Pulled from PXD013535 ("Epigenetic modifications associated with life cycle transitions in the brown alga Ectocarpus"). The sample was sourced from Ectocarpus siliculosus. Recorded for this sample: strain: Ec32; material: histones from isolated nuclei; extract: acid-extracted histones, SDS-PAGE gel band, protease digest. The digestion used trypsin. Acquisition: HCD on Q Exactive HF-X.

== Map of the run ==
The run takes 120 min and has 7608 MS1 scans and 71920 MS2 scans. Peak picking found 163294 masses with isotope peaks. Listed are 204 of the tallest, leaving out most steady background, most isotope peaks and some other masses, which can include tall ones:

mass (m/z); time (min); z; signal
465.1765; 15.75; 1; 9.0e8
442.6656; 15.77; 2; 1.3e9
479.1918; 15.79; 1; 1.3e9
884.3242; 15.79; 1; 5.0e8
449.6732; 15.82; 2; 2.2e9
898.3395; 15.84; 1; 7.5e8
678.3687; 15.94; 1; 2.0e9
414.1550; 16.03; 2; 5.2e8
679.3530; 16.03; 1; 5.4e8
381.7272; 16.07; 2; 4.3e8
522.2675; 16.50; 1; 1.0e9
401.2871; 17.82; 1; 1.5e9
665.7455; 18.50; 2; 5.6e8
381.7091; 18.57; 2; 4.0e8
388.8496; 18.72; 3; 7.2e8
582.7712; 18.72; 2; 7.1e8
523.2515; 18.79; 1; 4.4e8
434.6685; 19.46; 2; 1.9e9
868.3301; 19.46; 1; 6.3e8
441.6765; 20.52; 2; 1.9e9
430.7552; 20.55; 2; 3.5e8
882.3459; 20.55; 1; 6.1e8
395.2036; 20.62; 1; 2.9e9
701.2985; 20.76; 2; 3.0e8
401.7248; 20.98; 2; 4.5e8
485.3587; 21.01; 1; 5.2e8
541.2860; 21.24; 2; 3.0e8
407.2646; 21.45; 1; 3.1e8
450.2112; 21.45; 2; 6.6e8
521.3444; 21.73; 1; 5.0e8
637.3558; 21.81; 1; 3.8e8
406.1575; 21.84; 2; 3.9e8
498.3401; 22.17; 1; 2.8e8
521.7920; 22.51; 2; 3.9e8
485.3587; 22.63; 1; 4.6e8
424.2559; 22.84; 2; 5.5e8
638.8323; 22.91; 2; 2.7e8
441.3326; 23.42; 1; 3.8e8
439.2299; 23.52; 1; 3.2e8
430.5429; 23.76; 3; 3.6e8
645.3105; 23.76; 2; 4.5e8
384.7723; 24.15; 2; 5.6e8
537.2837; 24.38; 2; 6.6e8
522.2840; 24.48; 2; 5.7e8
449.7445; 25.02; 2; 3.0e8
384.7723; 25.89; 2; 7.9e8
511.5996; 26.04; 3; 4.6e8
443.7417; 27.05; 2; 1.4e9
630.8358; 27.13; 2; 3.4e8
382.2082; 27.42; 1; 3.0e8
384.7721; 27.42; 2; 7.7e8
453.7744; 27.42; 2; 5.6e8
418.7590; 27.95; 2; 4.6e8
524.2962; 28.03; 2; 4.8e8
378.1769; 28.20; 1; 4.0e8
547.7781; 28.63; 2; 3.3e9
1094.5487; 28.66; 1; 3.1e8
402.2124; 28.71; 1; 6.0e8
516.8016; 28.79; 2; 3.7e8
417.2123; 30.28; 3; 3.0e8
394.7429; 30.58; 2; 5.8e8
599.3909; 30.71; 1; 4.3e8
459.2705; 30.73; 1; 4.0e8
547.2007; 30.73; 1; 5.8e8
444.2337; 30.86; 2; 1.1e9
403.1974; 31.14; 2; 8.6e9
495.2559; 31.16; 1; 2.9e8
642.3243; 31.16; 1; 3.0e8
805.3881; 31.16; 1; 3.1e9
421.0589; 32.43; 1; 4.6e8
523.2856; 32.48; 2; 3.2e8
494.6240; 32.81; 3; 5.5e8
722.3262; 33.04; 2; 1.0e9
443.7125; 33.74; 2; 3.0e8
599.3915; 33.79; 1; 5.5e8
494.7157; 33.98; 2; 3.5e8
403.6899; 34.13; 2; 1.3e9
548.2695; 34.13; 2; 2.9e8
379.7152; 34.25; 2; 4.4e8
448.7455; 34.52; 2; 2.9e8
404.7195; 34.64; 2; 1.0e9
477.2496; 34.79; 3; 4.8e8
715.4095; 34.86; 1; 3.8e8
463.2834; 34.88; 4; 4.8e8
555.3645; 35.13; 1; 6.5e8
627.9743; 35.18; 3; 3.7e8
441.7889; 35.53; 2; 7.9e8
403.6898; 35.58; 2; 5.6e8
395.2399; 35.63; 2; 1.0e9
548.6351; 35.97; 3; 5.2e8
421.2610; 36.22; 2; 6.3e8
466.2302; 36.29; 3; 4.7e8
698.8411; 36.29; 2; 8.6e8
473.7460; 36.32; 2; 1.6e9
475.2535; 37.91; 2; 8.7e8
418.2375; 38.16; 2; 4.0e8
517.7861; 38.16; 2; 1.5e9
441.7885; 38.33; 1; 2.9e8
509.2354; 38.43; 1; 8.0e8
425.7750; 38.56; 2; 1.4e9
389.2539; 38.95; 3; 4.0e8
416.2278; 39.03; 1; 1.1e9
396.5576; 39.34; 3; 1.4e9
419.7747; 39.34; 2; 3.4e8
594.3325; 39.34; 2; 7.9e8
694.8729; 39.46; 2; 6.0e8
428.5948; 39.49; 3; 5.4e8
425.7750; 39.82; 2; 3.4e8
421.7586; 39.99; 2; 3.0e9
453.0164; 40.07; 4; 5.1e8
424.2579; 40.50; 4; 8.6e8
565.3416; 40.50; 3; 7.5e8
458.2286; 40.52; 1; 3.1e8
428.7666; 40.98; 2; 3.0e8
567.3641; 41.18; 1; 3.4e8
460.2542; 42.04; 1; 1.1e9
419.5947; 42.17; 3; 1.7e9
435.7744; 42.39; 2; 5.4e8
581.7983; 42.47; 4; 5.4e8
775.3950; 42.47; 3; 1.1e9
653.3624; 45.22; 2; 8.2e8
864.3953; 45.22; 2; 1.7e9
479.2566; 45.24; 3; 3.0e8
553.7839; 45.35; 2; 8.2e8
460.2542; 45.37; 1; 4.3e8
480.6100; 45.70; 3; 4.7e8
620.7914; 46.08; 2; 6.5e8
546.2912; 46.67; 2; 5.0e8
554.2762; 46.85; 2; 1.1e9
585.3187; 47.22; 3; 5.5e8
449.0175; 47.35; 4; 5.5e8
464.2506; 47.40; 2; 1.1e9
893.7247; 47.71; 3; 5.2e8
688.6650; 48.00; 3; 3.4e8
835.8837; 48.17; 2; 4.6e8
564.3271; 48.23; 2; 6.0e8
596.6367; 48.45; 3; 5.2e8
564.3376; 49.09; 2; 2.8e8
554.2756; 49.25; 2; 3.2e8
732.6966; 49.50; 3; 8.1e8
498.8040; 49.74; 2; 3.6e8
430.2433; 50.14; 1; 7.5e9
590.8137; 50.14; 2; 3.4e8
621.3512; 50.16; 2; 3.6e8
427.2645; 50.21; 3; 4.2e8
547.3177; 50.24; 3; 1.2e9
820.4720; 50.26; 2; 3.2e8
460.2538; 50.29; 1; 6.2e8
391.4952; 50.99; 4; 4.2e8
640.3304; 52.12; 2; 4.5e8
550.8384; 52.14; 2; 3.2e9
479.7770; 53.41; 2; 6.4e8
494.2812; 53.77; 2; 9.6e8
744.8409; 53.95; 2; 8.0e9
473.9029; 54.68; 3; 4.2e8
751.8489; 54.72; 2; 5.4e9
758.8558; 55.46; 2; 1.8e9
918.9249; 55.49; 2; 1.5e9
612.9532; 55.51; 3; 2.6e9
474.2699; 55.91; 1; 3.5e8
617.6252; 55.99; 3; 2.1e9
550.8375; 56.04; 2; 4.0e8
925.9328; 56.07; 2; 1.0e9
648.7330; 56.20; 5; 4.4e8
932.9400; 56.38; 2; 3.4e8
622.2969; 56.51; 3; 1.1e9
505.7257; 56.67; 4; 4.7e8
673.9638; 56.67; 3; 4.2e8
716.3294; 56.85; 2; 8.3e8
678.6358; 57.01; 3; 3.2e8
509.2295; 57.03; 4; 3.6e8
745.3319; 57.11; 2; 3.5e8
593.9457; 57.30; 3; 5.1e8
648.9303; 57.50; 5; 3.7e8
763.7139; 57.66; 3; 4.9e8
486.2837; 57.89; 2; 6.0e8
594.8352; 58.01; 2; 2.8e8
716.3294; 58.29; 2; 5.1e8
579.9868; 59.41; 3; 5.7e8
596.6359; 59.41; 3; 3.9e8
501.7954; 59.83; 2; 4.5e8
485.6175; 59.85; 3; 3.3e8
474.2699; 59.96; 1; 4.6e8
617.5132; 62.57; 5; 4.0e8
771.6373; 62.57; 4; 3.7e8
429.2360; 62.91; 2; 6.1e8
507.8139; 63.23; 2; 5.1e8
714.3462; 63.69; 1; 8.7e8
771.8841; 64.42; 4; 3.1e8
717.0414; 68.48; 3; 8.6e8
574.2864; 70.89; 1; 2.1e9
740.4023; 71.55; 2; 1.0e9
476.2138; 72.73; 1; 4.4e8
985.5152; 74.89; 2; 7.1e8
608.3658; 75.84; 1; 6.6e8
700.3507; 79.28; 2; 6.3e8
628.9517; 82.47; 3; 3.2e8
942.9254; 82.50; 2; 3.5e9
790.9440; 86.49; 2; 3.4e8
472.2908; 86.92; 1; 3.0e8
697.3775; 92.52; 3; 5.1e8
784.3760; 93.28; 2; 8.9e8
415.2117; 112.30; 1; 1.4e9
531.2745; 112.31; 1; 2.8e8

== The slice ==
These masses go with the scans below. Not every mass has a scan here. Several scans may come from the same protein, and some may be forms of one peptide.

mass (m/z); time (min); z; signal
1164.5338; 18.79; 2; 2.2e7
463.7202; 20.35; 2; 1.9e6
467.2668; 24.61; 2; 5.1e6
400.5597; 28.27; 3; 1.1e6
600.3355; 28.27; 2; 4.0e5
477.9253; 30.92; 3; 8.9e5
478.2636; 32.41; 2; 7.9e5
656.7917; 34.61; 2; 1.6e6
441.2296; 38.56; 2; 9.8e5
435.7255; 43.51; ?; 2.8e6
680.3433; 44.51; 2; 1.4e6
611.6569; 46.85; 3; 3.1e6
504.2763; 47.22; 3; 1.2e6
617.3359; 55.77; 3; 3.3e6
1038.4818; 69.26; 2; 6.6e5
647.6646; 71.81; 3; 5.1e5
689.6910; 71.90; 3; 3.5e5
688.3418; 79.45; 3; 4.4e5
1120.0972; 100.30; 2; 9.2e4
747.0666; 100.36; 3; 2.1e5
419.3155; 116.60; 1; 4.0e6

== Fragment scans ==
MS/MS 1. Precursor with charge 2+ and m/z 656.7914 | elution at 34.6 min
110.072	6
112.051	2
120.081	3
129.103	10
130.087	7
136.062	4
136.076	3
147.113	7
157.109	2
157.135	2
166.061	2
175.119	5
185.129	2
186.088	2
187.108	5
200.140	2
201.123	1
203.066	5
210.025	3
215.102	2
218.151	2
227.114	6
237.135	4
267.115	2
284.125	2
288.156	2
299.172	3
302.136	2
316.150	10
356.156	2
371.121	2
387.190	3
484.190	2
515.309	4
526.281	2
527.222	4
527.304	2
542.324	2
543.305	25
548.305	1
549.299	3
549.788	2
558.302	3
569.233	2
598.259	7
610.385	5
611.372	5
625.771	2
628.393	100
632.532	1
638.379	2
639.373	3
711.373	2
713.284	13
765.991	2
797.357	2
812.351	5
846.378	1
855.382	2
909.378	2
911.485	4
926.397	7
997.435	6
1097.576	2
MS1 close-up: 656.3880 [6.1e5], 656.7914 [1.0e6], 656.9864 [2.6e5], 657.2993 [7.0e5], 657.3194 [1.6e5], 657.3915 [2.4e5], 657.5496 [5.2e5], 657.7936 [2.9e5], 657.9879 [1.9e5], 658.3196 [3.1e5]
Identified fragments: y2 at 227.114, y3 at 356.156, y5 at 527.222, y6 at 598.259, y7 at 713.284, y8 at 812.351, y9 at 926.397, y10 at 997.435, b2 at 203.066, b3 at 316.150, b4 at 387.190, y9-NH3 at 909.378, a3 at 288.156, internal-IAN at 299.172, immonium H at 110.072
Proposed peptides:
1) SDIANVDAGNEHA (0.99)

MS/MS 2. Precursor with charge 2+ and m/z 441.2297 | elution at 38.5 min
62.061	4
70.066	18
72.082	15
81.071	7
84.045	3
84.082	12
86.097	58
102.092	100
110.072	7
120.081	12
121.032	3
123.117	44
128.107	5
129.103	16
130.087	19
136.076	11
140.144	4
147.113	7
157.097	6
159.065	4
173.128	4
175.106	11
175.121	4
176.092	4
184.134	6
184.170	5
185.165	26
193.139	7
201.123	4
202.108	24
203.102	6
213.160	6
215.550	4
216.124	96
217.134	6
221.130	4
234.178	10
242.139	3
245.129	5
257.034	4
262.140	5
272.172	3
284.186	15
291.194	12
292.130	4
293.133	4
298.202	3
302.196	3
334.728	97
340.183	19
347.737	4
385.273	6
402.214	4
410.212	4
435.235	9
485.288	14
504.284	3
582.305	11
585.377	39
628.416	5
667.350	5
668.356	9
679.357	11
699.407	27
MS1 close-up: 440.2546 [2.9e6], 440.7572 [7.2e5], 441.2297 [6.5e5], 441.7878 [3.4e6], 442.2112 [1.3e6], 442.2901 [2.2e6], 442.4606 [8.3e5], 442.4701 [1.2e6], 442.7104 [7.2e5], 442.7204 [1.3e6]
Identified fragments: y1 at 175.121, y2 at 272.172, y3 at 435.235, y4 at 582.305, y5 at 679.357, y5 2+ at 340.183, b2 at 203.102, a2 at 175.106, immonium P at 70.066, immonium F at 120.081, immonium Y at 136.076
Proposed peptides:
1) TTPFYPR (0.65)

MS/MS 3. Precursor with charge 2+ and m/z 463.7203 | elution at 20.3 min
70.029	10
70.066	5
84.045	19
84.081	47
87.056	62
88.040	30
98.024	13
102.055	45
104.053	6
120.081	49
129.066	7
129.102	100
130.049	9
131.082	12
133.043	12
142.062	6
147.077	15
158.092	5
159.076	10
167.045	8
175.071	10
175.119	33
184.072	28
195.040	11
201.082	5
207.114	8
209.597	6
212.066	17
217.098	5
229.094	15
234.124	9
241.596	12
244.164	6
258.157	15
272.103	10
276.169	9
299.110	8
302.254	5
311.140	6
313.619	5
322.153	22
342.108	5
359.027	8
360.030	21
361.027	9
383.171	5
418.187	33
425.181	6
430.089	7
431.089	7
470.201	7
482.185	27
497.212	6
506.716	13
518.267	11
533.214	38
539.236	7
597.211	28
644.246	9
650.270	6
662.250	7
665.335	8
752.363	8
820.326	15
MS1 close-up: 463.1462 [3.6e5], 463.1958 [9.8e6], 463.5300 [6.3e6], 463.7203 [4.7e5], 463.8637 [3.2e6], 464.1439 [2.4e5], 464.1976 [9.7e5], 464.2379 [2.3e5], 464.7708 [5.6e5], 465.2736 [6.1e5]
Identified fragments: y1 at 175.119, y4 at 518.267, y5 at 665.335, y6 at 752.363, b2 at 175.071, y1-NH3 at 158.092, a2 at 147.077, immonium Q-NH3 at 84.045, immonium N at 87.056, immonium F at 120.081
Proposed peptides:
1) SSSFNTQR (0.90)

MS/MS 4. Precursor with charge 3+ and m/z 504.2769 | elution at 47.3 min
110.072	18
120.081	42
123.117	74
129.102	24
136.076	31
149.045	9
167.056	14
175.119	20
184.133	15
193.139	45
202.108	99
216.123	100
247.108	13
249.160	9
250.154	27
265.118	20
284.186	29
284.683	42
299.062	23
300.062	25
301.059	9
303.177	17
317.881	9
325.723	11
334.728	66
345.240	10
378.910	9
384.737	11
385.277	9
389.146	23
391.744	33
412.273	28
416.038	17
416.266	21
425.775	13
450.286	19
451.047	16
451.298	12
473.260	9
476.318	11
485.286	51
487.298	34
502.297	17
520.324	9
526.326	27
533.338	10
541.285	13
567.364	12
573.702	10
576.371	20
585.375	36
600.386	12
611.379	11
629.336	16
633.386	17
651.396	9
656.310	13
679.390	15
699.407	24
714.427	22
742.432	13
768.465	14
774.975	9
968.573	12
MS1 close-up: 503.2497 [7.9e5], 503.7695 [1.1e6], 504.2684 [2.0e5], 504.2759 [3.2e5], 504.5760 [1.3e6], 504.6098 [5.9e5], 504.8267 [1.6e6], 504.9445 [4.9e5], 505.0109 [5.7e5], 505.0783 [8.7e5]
Identified fragments: y1 at 175.119, y4 at 541.285, y5 at 656.310, b5 at 629.336, b6 at 742.432, a6 at 714.427, immonium H at 110.072, immonium F at 120.081
Proposed peptides:
1) DRPLFILDHQTR (0.90)

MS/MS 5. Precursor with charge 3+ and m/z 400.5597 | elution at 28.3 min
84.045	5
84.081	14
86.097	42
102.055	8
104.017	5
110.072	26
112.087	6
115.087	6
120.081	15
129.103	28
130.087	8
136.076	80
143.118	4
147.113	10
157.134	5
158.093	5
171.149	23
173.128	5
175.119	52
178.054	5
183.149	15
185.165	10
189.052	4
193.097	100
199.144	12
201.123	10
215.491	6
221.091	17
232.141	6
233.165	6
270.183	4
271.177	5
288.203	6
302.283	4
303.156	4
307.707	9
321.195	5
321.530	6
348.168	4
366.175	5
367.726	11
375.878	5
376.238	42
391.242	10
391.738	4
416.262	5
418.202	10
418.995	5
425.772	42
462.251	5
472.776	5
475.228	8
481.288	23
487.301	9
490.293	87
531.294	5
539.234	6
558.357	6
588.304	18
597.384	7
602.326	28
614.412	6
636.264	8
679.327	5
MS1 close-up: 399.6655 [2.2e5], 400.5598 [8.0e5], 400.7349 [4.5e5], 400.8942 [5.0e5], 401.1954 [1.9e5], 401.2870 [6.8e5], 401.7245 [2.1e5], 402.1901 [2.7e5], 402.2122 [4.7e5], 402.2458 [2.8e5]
Identified fragments: y1 at 175.119, y5 at 614.412, y5 2+ at 307.707, y6 2+ at 376.238, y7 2+ at 425.772, y8 2+ at 490.293, b2 at 221.091, y1-NH3 at 158.093, y5-NH3 at 597.384, y6-NH3 2+ at 367.726, y8-H2O 2+ at 481.288, a2 at 193.097, internal-EVH-H2O at 348.168, internal-EVH at 366.175, immonium E-H2O at 84.045, immonium L/I at 86.097, immonium E at 102.055, immonium H at 110.072, immonium R-NH3 at 112.087, immonium Y at 136.076
Proposed peptides:
1) GYEVHGIIRR (0.99)

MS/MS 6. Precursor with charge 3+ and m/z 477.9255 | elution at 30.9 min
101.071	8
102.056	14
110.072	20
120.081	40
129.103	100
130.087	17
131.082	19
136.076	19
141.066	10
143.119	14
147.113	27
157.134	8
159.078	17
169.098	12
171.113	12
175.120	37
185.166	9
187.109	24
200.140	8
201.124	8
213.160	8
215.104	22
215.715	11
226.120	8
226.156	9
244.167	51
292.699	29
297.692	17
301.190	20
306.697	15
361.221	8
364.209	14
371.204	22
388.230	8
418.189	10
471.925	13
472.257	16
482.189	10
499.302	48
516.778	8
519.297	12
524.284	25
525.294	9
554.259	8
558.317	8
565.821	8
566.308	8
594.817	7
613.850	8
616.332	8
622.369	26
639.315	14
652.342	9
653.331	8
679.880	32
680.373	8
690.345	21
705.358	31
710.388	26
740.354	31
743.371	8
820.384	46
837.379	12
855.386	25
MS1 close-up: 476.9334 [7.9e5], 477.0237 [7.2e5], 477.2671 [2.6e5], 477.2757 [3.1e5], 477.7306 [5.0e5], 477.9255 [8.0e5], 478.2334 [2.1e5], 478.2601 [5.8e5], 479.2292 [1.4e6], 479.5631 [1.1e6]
Identified fragments: y1 at 147.113, y2 at 244.167, y3 at 301.190, y5 at 519.297, y7 at 705.358, y8 at 820.384, b3 at 371.204, b4 at 499.302, b5 2+ at 306.697, b6 2+ at 364.209, y1-H2O at 129.103, y1-NH3 at 130.087, y2-H2O at 226.156, b5-H2O 2+ at 297.692, b6-NH3 at 710.388, precursor-H2O 3+ at 471.925, precursor-NH3 3+ at 472.257, internal-AGP at 226.120, immonium E at 102.056, immonium F at 120.081
Proposed peptides:
1) RVDKIDGEFAGPK (0.99)

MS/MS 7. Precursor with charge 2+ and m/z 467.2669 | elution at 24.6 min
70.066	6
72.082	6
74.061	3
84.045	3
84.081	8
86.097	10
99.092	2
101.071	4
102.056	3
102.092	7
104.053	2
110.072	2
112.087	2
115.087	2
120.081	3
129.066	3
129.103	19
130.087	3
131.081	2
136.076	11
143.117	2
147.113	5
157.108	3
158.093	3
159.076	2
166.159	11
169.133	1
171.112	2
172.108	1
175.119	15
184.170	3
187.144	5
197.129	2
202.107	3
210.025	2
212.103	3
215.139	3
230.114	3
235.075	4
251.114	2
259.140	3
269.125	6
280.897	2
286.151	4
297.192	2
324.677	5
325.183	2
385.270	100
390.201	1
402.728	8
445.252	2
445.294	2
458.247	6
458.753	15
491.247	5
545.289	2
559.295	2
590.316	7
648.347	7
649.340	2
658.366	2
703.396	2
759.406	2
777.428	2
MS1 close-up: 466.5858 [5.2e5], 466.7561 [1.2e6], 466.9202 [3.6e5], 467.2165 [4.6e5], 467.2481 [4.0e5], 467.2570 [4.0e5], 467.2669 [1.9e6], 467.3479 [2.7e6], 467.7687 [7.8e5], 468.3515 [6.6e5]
Identified fragments: y1 at 175.119, y7 at 777.428, b5 at 559.295, b6 at 658.366, b7 at 759.406, y1-H2O at 157.108, y1-NH3 at 158.093, y2-NH3 at 259.140, precursor-NH3 2+ at 458.753, immonium P at 70.066, immonium V at 72.082, immonium T at 74.061, immonium R-NH3 at 112.087, immonium F at 120.081
Proposed peptides:
1) RGPTFVTR (0.90)

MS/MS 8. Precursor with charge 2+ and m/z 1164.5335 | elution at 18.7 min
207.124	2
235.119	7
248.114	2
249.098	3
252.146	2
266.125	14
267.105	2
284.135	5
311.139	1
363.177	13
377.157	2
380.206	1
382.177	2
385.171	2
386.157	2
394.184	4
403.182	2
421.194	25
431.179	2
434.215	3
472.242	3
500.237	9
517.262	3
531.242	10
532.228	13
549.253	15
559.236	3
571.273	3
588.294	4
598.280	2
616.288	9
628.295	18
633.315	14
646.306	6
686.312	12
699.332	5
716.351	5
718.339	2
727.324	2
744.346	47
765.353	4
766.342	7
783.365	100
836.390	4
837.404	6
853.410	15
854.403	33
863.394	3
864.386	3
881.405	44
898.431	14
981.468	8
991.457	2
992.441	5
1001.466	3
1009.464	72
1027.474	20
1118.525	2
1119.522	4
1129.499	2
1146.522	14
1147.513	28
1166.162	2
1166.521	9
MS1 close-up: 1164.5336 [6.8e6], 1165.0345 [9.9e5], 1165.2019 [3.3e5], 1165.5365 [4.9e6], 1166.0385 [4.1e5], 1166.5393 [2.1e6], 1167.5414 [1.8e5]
Identified fragments: none made
Proposed peptides: no confident match

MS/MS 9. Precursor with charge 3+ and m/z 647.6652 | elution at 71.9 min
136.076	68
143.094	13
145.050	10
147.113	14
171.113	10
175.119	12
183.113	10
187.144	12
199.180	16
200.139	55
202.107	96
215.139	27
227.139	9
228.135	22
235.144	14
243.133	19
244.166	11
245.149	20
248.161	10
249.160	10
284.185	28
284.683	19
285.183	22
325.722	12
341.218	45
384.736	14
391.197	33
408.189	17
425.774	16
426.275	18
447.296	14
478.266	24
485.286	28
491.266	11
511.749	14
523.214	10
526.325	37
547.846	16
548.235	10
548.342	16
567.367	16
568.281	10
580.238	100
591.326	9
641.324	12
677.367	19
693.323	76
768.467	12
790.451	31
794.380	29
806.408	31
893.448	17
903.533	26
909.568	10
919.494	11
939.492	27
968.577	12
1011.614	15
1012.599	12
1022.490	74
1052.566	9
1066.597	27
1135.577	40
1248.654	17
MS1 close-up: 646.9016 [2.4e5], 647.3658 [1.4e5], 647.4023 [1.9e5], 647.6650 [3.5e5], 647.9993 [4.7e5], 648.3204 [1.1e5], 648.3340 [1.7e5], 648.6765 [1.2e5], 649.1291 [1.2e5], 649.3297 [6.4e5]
Identified fragments: y1 at 147.113, y2 at 248.161, y3 at 408.189, y4 at 523.214, y5 at 580.238, y6 at 693.323, y7 at 806.408, y8 at 919.494, b6 at 794.380, b7 at 893.448, b8 at 1022.490, b8 2+ at 511.749, b9 at 1135.577, b10 at 1248.654, immonium Y at 136.076
Proposed peptides:
1) YFRPTEVELLLGDC(cam)TK (0.99)

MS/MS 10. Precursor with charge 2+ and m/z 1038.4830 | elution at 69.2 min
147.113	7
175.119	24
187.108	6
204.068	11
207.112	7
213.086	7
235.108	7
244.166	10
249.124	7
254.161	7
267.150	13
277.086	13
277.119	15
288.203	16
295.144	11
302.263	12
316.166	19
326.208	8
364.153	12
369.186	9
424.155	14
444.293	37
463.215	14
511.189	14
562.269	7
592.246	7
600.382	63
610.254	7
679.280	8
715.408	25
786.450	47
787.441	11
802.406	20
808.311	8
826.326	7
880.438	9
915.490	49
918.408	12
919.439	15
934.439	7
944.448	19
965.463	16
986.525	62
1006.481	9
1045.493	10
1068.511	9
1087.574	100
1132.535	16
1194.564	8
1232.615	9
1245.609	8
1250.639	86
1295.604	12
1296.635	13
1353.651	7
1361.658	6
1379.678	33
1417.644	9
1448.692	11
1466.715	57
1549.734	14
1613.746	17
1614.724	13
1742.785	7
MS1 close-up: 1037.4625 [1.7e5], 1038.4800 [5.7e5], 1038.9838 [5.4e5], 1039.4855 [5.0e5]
Identified fragments: y1 at 175.119, y2 at 288.203, y4 at 444.293, y6 at 600.382, y7 at 715.408, y8 at 786.450, y9 at 915.490, y10 at 986.525, y11 at 1087.574, y12 at 1250.639, y13 at 1379.678, y14 at 1466.715, y15 at 1613.746, y16 at 1742.785, b2 at 187.108, b4 at 463.215, b5 at 610.254, b7 at 826.326, y12-H2O at 1232.615, y13-H2O at 1361.658, y14-H2O at 1448.692, b3-H2O at 316.166, b5-H2O at 592.246, b6-H2O at 679.280, b7-H2O at 808.311, precursor-CH4SO 2+ at 1006.481, internal-SF-CO at 207.112, internal-SF at 235.108, internal-FE-CO at 249.124, internal-EM(ox) at 277.086, internal-FE at 277.119, internal-SFE at 364.153, internal-FEM(ox) at 424.155, internal-SFEM(ox) at 511.189
Proposed peptides:
1) VSFEM(ox)SEYTAEADGVGVLR (0.99)

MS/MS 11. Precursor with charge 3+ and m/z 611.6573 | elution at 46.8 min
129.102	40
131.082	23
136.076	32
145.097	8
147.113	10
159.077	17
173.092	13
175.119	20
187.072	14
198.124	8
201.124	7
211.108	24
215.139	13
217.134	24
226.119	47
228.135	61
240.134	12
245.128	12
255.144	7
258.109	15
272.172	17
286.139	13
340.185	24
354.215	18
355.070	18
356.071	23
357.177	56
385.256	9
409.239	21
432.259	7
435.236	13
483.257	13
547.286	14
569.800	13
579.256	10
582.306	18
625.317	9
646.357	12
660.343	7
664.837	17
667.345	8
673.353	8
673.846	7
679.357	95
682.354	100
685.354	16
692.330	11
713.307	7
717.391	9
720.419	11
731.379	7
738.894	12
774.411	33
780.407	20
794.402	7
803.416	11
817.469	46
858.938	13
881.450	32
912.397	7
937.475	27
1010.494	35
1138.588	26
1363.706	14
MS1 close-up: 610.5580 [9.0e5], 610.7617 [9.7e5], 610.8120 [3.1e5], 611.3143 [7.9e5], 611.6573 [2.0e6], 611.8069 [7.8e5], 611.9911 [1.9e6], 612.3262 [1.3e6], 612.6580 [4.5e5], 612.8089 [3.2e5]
Identified fragments: y1 at 175.119, y2 at 272.172, y3 at 435.236, y4 at 582.306, y5 at 679.357, y5 2+ at 340.185, y6 at 780.407, y7 at 881.450, y8 at 1010.494, y9 at 1138.588, y9 2+ at 569.800, y11 at 1363.706, y11 2+ at 682.354, y12 2+ at 738.894, y13 2+ at 803.416, b2 at 228.135, b3 at 357.177, y2-NH3 at 255.144, y10-NH3 2+ at 625.317, y11-H2O 2+ at 673.353, y11-NH3 2+ at 673.846, y14-NH3 2+ at 858.938, b2-NH3 at 211.108, internal-PQ-CO at 198.124, internal-PF-CO at 217.134, internal-PQ at 226.119, internal-PF at 245.128, internal-QE at 258.109, internal-PQK at 354.215, internal-PQKE at 483.257, internal-PQKETT at 685.354, immonium Y at 136.076
Proposed peptides:
1) VQEIPQKETTPFYPR (0.99)

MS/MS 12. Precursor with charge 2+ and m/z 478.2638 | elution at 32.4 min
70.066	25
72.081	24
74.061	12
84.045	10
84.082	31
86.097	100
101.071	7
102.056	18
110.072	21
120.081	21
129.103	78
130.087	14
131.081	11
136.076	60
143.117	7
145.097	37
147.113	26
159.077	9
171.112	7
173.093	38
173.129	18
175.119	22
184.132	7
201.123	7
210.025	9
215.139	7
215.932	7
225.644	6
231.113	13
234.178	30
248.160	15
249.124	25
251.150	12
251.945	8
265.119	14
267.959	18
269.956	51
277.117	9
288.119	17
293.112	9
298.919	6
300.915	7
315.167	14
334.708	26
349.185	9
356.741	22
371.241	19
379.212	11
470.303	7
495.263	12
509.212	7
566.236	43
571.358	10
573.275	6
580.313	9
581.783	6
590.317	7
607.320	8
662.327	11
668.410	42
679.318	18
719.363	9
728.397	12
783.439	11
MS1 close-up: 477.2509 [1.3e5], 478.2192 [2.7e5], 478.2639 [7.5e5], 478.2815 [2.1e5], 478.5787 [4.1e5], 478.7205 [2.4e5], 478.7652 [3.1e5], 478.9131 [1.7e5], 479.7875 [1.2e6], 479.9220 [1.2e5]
Identified fragments: y1 at 175.119, y3 at 371.241, y5 at 571.358, y6 at 668.410, y6 2+ at 334.708, y7 at 783.439, b2 at 173.093, b3 at 288.119, a1 at 74.061, a2 at 145.097, immonium P at 70.066, immonium V at 72.081
Proposed peptides:
1) TADPTVPVR (0.99)

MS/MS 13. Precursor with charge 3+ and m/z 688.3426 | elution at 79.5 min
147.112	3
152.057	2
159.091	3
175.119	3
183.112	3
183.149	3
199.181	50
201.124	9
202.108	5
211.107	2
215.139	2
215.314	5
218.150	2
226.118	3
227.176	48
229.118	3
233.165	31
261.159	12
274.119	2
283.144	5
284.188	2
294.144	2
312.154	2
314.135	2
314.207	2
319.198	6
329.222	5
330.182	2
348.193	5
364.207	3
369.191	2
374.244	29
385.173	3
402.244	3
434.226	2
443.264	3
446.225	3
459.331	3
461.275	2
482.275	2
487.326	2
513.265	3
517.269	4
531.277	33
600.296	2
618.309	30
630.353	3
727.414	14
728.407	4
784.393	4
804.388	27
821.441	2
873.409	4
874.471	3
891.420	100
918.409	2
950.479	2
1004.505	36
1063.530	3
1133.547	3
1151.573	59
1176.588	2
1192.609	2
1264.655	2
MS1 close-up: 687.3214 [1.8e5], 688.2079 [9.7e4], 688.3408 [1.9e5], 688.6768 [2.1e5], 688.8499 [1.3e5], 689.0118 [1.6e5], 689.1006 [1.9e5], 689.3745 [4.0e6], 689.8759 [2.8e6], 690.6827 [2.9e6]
Identified fragments: y1 at 175.119, y3 at 402.244, y4 at 517.269, y5 at 630.353, y6 at 727.414, y6 2+ at 364.207, y7 at 874.471, y15 2+ at 950.479, a2 at 283.144
Proposed peptides:
1) YFYDEKETLFPIDLNR (0.90)

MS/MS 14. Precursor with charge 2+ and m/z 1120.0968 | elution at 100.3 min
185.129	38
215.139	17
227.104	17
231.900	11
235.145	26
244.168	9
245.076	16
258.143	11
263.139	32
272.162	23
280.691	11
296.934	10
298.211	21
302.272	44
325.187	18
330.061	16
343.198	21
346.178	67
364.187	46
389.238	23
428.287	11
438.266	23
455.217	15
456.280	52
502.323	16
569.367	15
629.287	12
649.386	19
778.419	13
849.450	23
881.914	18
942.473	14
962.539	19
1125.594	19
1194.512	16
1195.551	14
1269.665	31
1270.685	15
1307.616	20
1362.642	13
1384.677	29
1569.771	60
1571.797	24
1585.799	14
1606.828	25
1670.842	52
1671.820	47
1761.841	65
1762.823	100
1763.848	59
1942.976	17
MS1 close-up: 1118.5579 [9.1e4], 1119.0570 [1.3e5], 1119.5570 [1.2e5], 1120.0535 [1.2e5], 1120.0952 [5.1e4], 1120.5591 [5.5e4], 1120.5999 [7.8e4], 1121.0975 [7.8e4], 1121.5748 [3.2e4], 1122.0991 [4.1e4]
Identified fragments: y3 at 389.238, y4 at 502.323, y5 at 649.386, y6 at 778.419, y8 at 962.539, y9 at 1125.594, y11 at 1269.665, y12 at 1384.677, y14 at 1569.771, y15 at 1670.842, b2 at 185.129, b3 at 298.211, b5 at 456.280, b6 at 569.367, y2-H2O at 258.143, b5-H2O at 438.266, a5 at 428.287, internal-SYL at 364.187
Proposed peptides:
1) AIITGITGQDGSYLAEFLLEK (0.99)

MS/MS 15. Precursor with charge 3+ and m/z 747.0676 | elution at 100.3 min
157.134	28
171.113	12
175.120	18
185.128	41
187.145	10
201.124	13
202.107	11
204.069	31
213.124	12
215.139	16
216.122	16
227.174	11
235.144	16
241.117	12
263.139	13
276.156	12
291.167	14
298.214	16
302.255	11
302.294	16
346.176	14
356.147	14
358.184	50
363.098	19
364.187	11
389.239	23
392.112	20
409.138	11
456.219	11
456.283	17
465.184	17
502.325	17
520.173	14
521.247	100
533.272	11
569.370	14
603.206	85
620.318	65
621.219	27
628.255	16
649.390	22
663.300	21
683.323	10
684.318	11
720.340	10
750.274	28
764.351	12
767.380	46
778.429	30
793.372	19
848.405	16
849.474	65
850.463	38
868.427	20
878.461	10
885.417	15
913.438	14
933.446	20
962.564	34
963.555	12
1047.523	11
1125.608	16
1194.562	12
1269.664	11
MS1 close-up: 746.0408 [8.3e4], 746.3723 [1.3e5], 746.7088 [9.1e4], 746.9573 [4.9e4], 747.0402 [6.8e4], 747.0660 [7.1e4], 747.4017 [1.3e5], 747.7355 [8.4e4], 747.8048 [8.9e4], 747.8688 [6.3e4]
Same neutral mass as scan 14, in a different charge state and at about the same time. Shared peaks include scan 14's b5, b6, y3, y4, y5, y6, y9 and y11.
Identified fragments: y2 at 276.156, y3 at 389.239, y4 at 502.325, y5 at 649.390, y6 at 778.429, y7 at 849.474, y8 at 962.564, y9 at 1125.608, y11 at 1269.664, b2 at 185.128, b3 at 298.214, b5 at 456.283, b6 at 569.370, a2 at 157.134, internal-SYL-H2O at 346.176, internal-SYL at 364.187
Proposed peptides:
1) AIITGITGQDGSYLAEFLLEK (0.99)

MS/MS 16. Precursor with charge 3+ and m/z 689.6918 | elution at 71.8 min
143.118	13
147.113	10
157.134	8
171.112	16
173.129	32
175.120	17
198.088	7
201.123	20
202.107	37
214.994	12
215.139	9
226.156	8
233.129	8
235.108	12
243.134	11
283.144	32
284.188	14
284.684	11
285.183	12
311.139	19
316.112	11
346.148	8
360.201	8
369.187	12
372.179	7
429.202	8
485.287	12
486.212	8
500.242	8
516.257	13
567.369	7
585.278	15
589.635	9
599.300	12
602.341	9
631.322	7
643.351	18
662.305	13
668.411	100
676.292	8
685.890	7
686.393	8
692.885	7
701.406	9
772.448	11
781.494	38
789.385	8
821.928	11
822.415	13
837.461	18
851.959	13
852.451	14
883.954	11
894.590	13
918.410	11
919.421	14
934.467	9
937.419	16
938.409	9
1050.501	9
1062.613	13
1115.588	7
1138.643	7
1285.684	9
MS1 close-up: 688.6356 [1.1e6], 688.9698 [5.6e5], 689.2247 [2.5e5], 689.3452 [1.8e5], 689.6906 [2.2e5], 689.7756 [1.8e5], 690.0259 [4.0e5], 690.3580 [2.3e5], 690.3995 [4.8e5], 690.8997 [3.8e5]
Identified fragments: y1 at 175.120, y4 at 360.201, y6 at 602.341, y7 at 701.406, y8 at 772.448, y11 at 1115.588, y13 at 1285.684, y13 2+ at 643.351, y14 2+ at 692.885, y16 2+ at 821.928, b2 at 311.139, a2 at 283.144
Proposed peptides:
1) YFIEEVGLDDLAVNKGAGR as its M+1 isotope (0.99)

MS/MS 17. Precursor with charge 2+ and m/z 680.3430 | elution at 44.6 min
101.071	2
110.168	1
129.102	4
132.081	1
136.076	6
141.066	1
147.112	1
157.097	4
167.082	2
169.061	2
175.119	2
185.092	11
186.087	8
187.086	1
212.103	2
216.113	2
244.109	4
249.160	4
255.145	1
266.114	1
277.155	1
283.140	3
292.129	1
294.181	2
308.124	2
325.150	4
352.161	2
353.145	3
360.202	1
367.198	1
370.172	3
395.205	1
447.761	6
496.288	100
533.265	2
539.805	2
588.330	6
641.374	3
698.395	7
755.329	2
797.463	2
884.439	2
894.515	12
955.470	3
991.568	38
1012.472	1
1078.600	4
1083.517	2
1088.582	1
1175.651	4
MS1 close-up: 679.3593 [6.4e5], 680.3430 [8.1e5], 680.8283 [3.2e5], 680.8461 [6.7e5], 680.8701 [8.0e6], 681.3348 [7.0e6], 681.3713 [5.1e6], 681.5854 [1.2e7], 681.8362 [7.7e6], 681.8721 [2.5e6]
Identified fragments: y1 at 147.112, y3 at 367.198, y8 at 884.439, y9 at 955.470, y10 at 1083.517, b2 at 277.155, y1-H2O at 129.102, y10-H2O 2+ at 533.265, a2 at 249.160, immonium Q at 101.071, immonium Y at 136.076
Proposed peptides:
1) LYQASTSELYGK (0.90)

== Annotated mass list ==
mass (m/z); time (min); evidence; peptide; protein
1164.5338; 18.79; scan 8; no label; -
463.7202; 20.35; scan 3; SSSFNTQR; GDP-mannose 4,6-dehydratase (D8LTN7)
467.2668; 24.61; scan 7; RGPTFVTR; GDP-mannose 4,6-dehydratase (D8LTN7)
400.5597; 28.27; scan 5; GYEVHGIIRR; GDP-mannose 4,6-dehydratase (D8LTN7)
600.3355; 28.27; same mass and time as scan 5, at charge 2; GYEVHGIIRR; GDP-mannose 4,6-dehydratase (D8LTN7)
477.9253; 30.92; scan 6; RVDKIDGEFAGPK; Uncharacterized protein (D7FJZ8)
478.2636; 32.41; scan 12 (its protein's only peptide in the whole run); TADPTVPVR; Ankyrin repeat protein (D7G1T1) (rests on one peptide)
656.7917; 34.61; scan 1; SDIANVDAGNEHA; GDP-mannose 4,6-dehydratase (D8LTN7)
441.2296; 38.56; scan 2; TTPFYPR (uncertain); GDP-mannose 4,6-dehydratase (D8LTN7), if the peptide is right
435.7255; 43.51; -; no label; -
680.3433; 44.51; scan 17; LYQASTSELYGK; GDP-mannose 4,6-dehydratase (D8LTN7)
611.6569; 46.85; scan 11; VQEIPQKETTPFYPR; GDP-mannose 4,6-dehydratase (D8LTN7)
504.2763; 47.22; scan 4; DRPLFILDHQTR; Uncharacterized protein (D7FJZ8)
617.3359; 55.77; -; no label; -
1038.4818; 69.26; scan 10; VSFEM(ox)SEYTAEADGVGVLR; GDP-mannose 4,6-dehydratase (D8LTN7)
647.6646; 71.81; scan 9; YFRPTEVELLLGDC(cam)TK; GDP-mannose 4,6-dehydratase (D8LTN7)
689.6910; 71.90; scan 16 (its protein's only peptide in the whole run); YFIEEVGLDDLAVNKGAGR as its M+1 isotope; Ankyrin repeat protein (D7G1T1) (rests on one peptide)
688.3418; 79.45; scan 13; YFYDEKETLFPIDLNR; Uncharacterized protein (D7FJZ8)
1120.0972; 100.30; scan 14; AIITGITGQDGSYLAEFLLEK; GDP-mannose 4,6-dehydratase (D8LTN7)
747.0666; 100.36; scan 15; AIITGITGQDGSYLAEFLLEK; GDP-mannose 4,6-dehydratase (D8LTN7)
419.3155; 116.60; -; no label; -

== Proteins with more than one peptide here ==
- Scans 1, 3, 5, 7, 9, 10, 11, 14, 15 and 17: 9 peptides of GDP-mannose 4,6-dehydratase (Esi_0009_0070, D8LTN7). These scans cover residues 4-42, 93-111, 127-153, 191-198, 301-316 and 339-351 of its 351 residues. Scan 2 may belong here too.
- Scans 4, 6 and 13: 3 peptides of Uncharacterized protein (Esi_0139_0023, D7FJZ8). These scans cover residues 55-70 and 202-226 of its 267 residues.
- Scans 12 and 16: 2 peptides of Ankyrin repeat protein (Esi_0046_0013, D7G1T1). These scans cover residues 103-121 and 911-919 of its 1205 residues.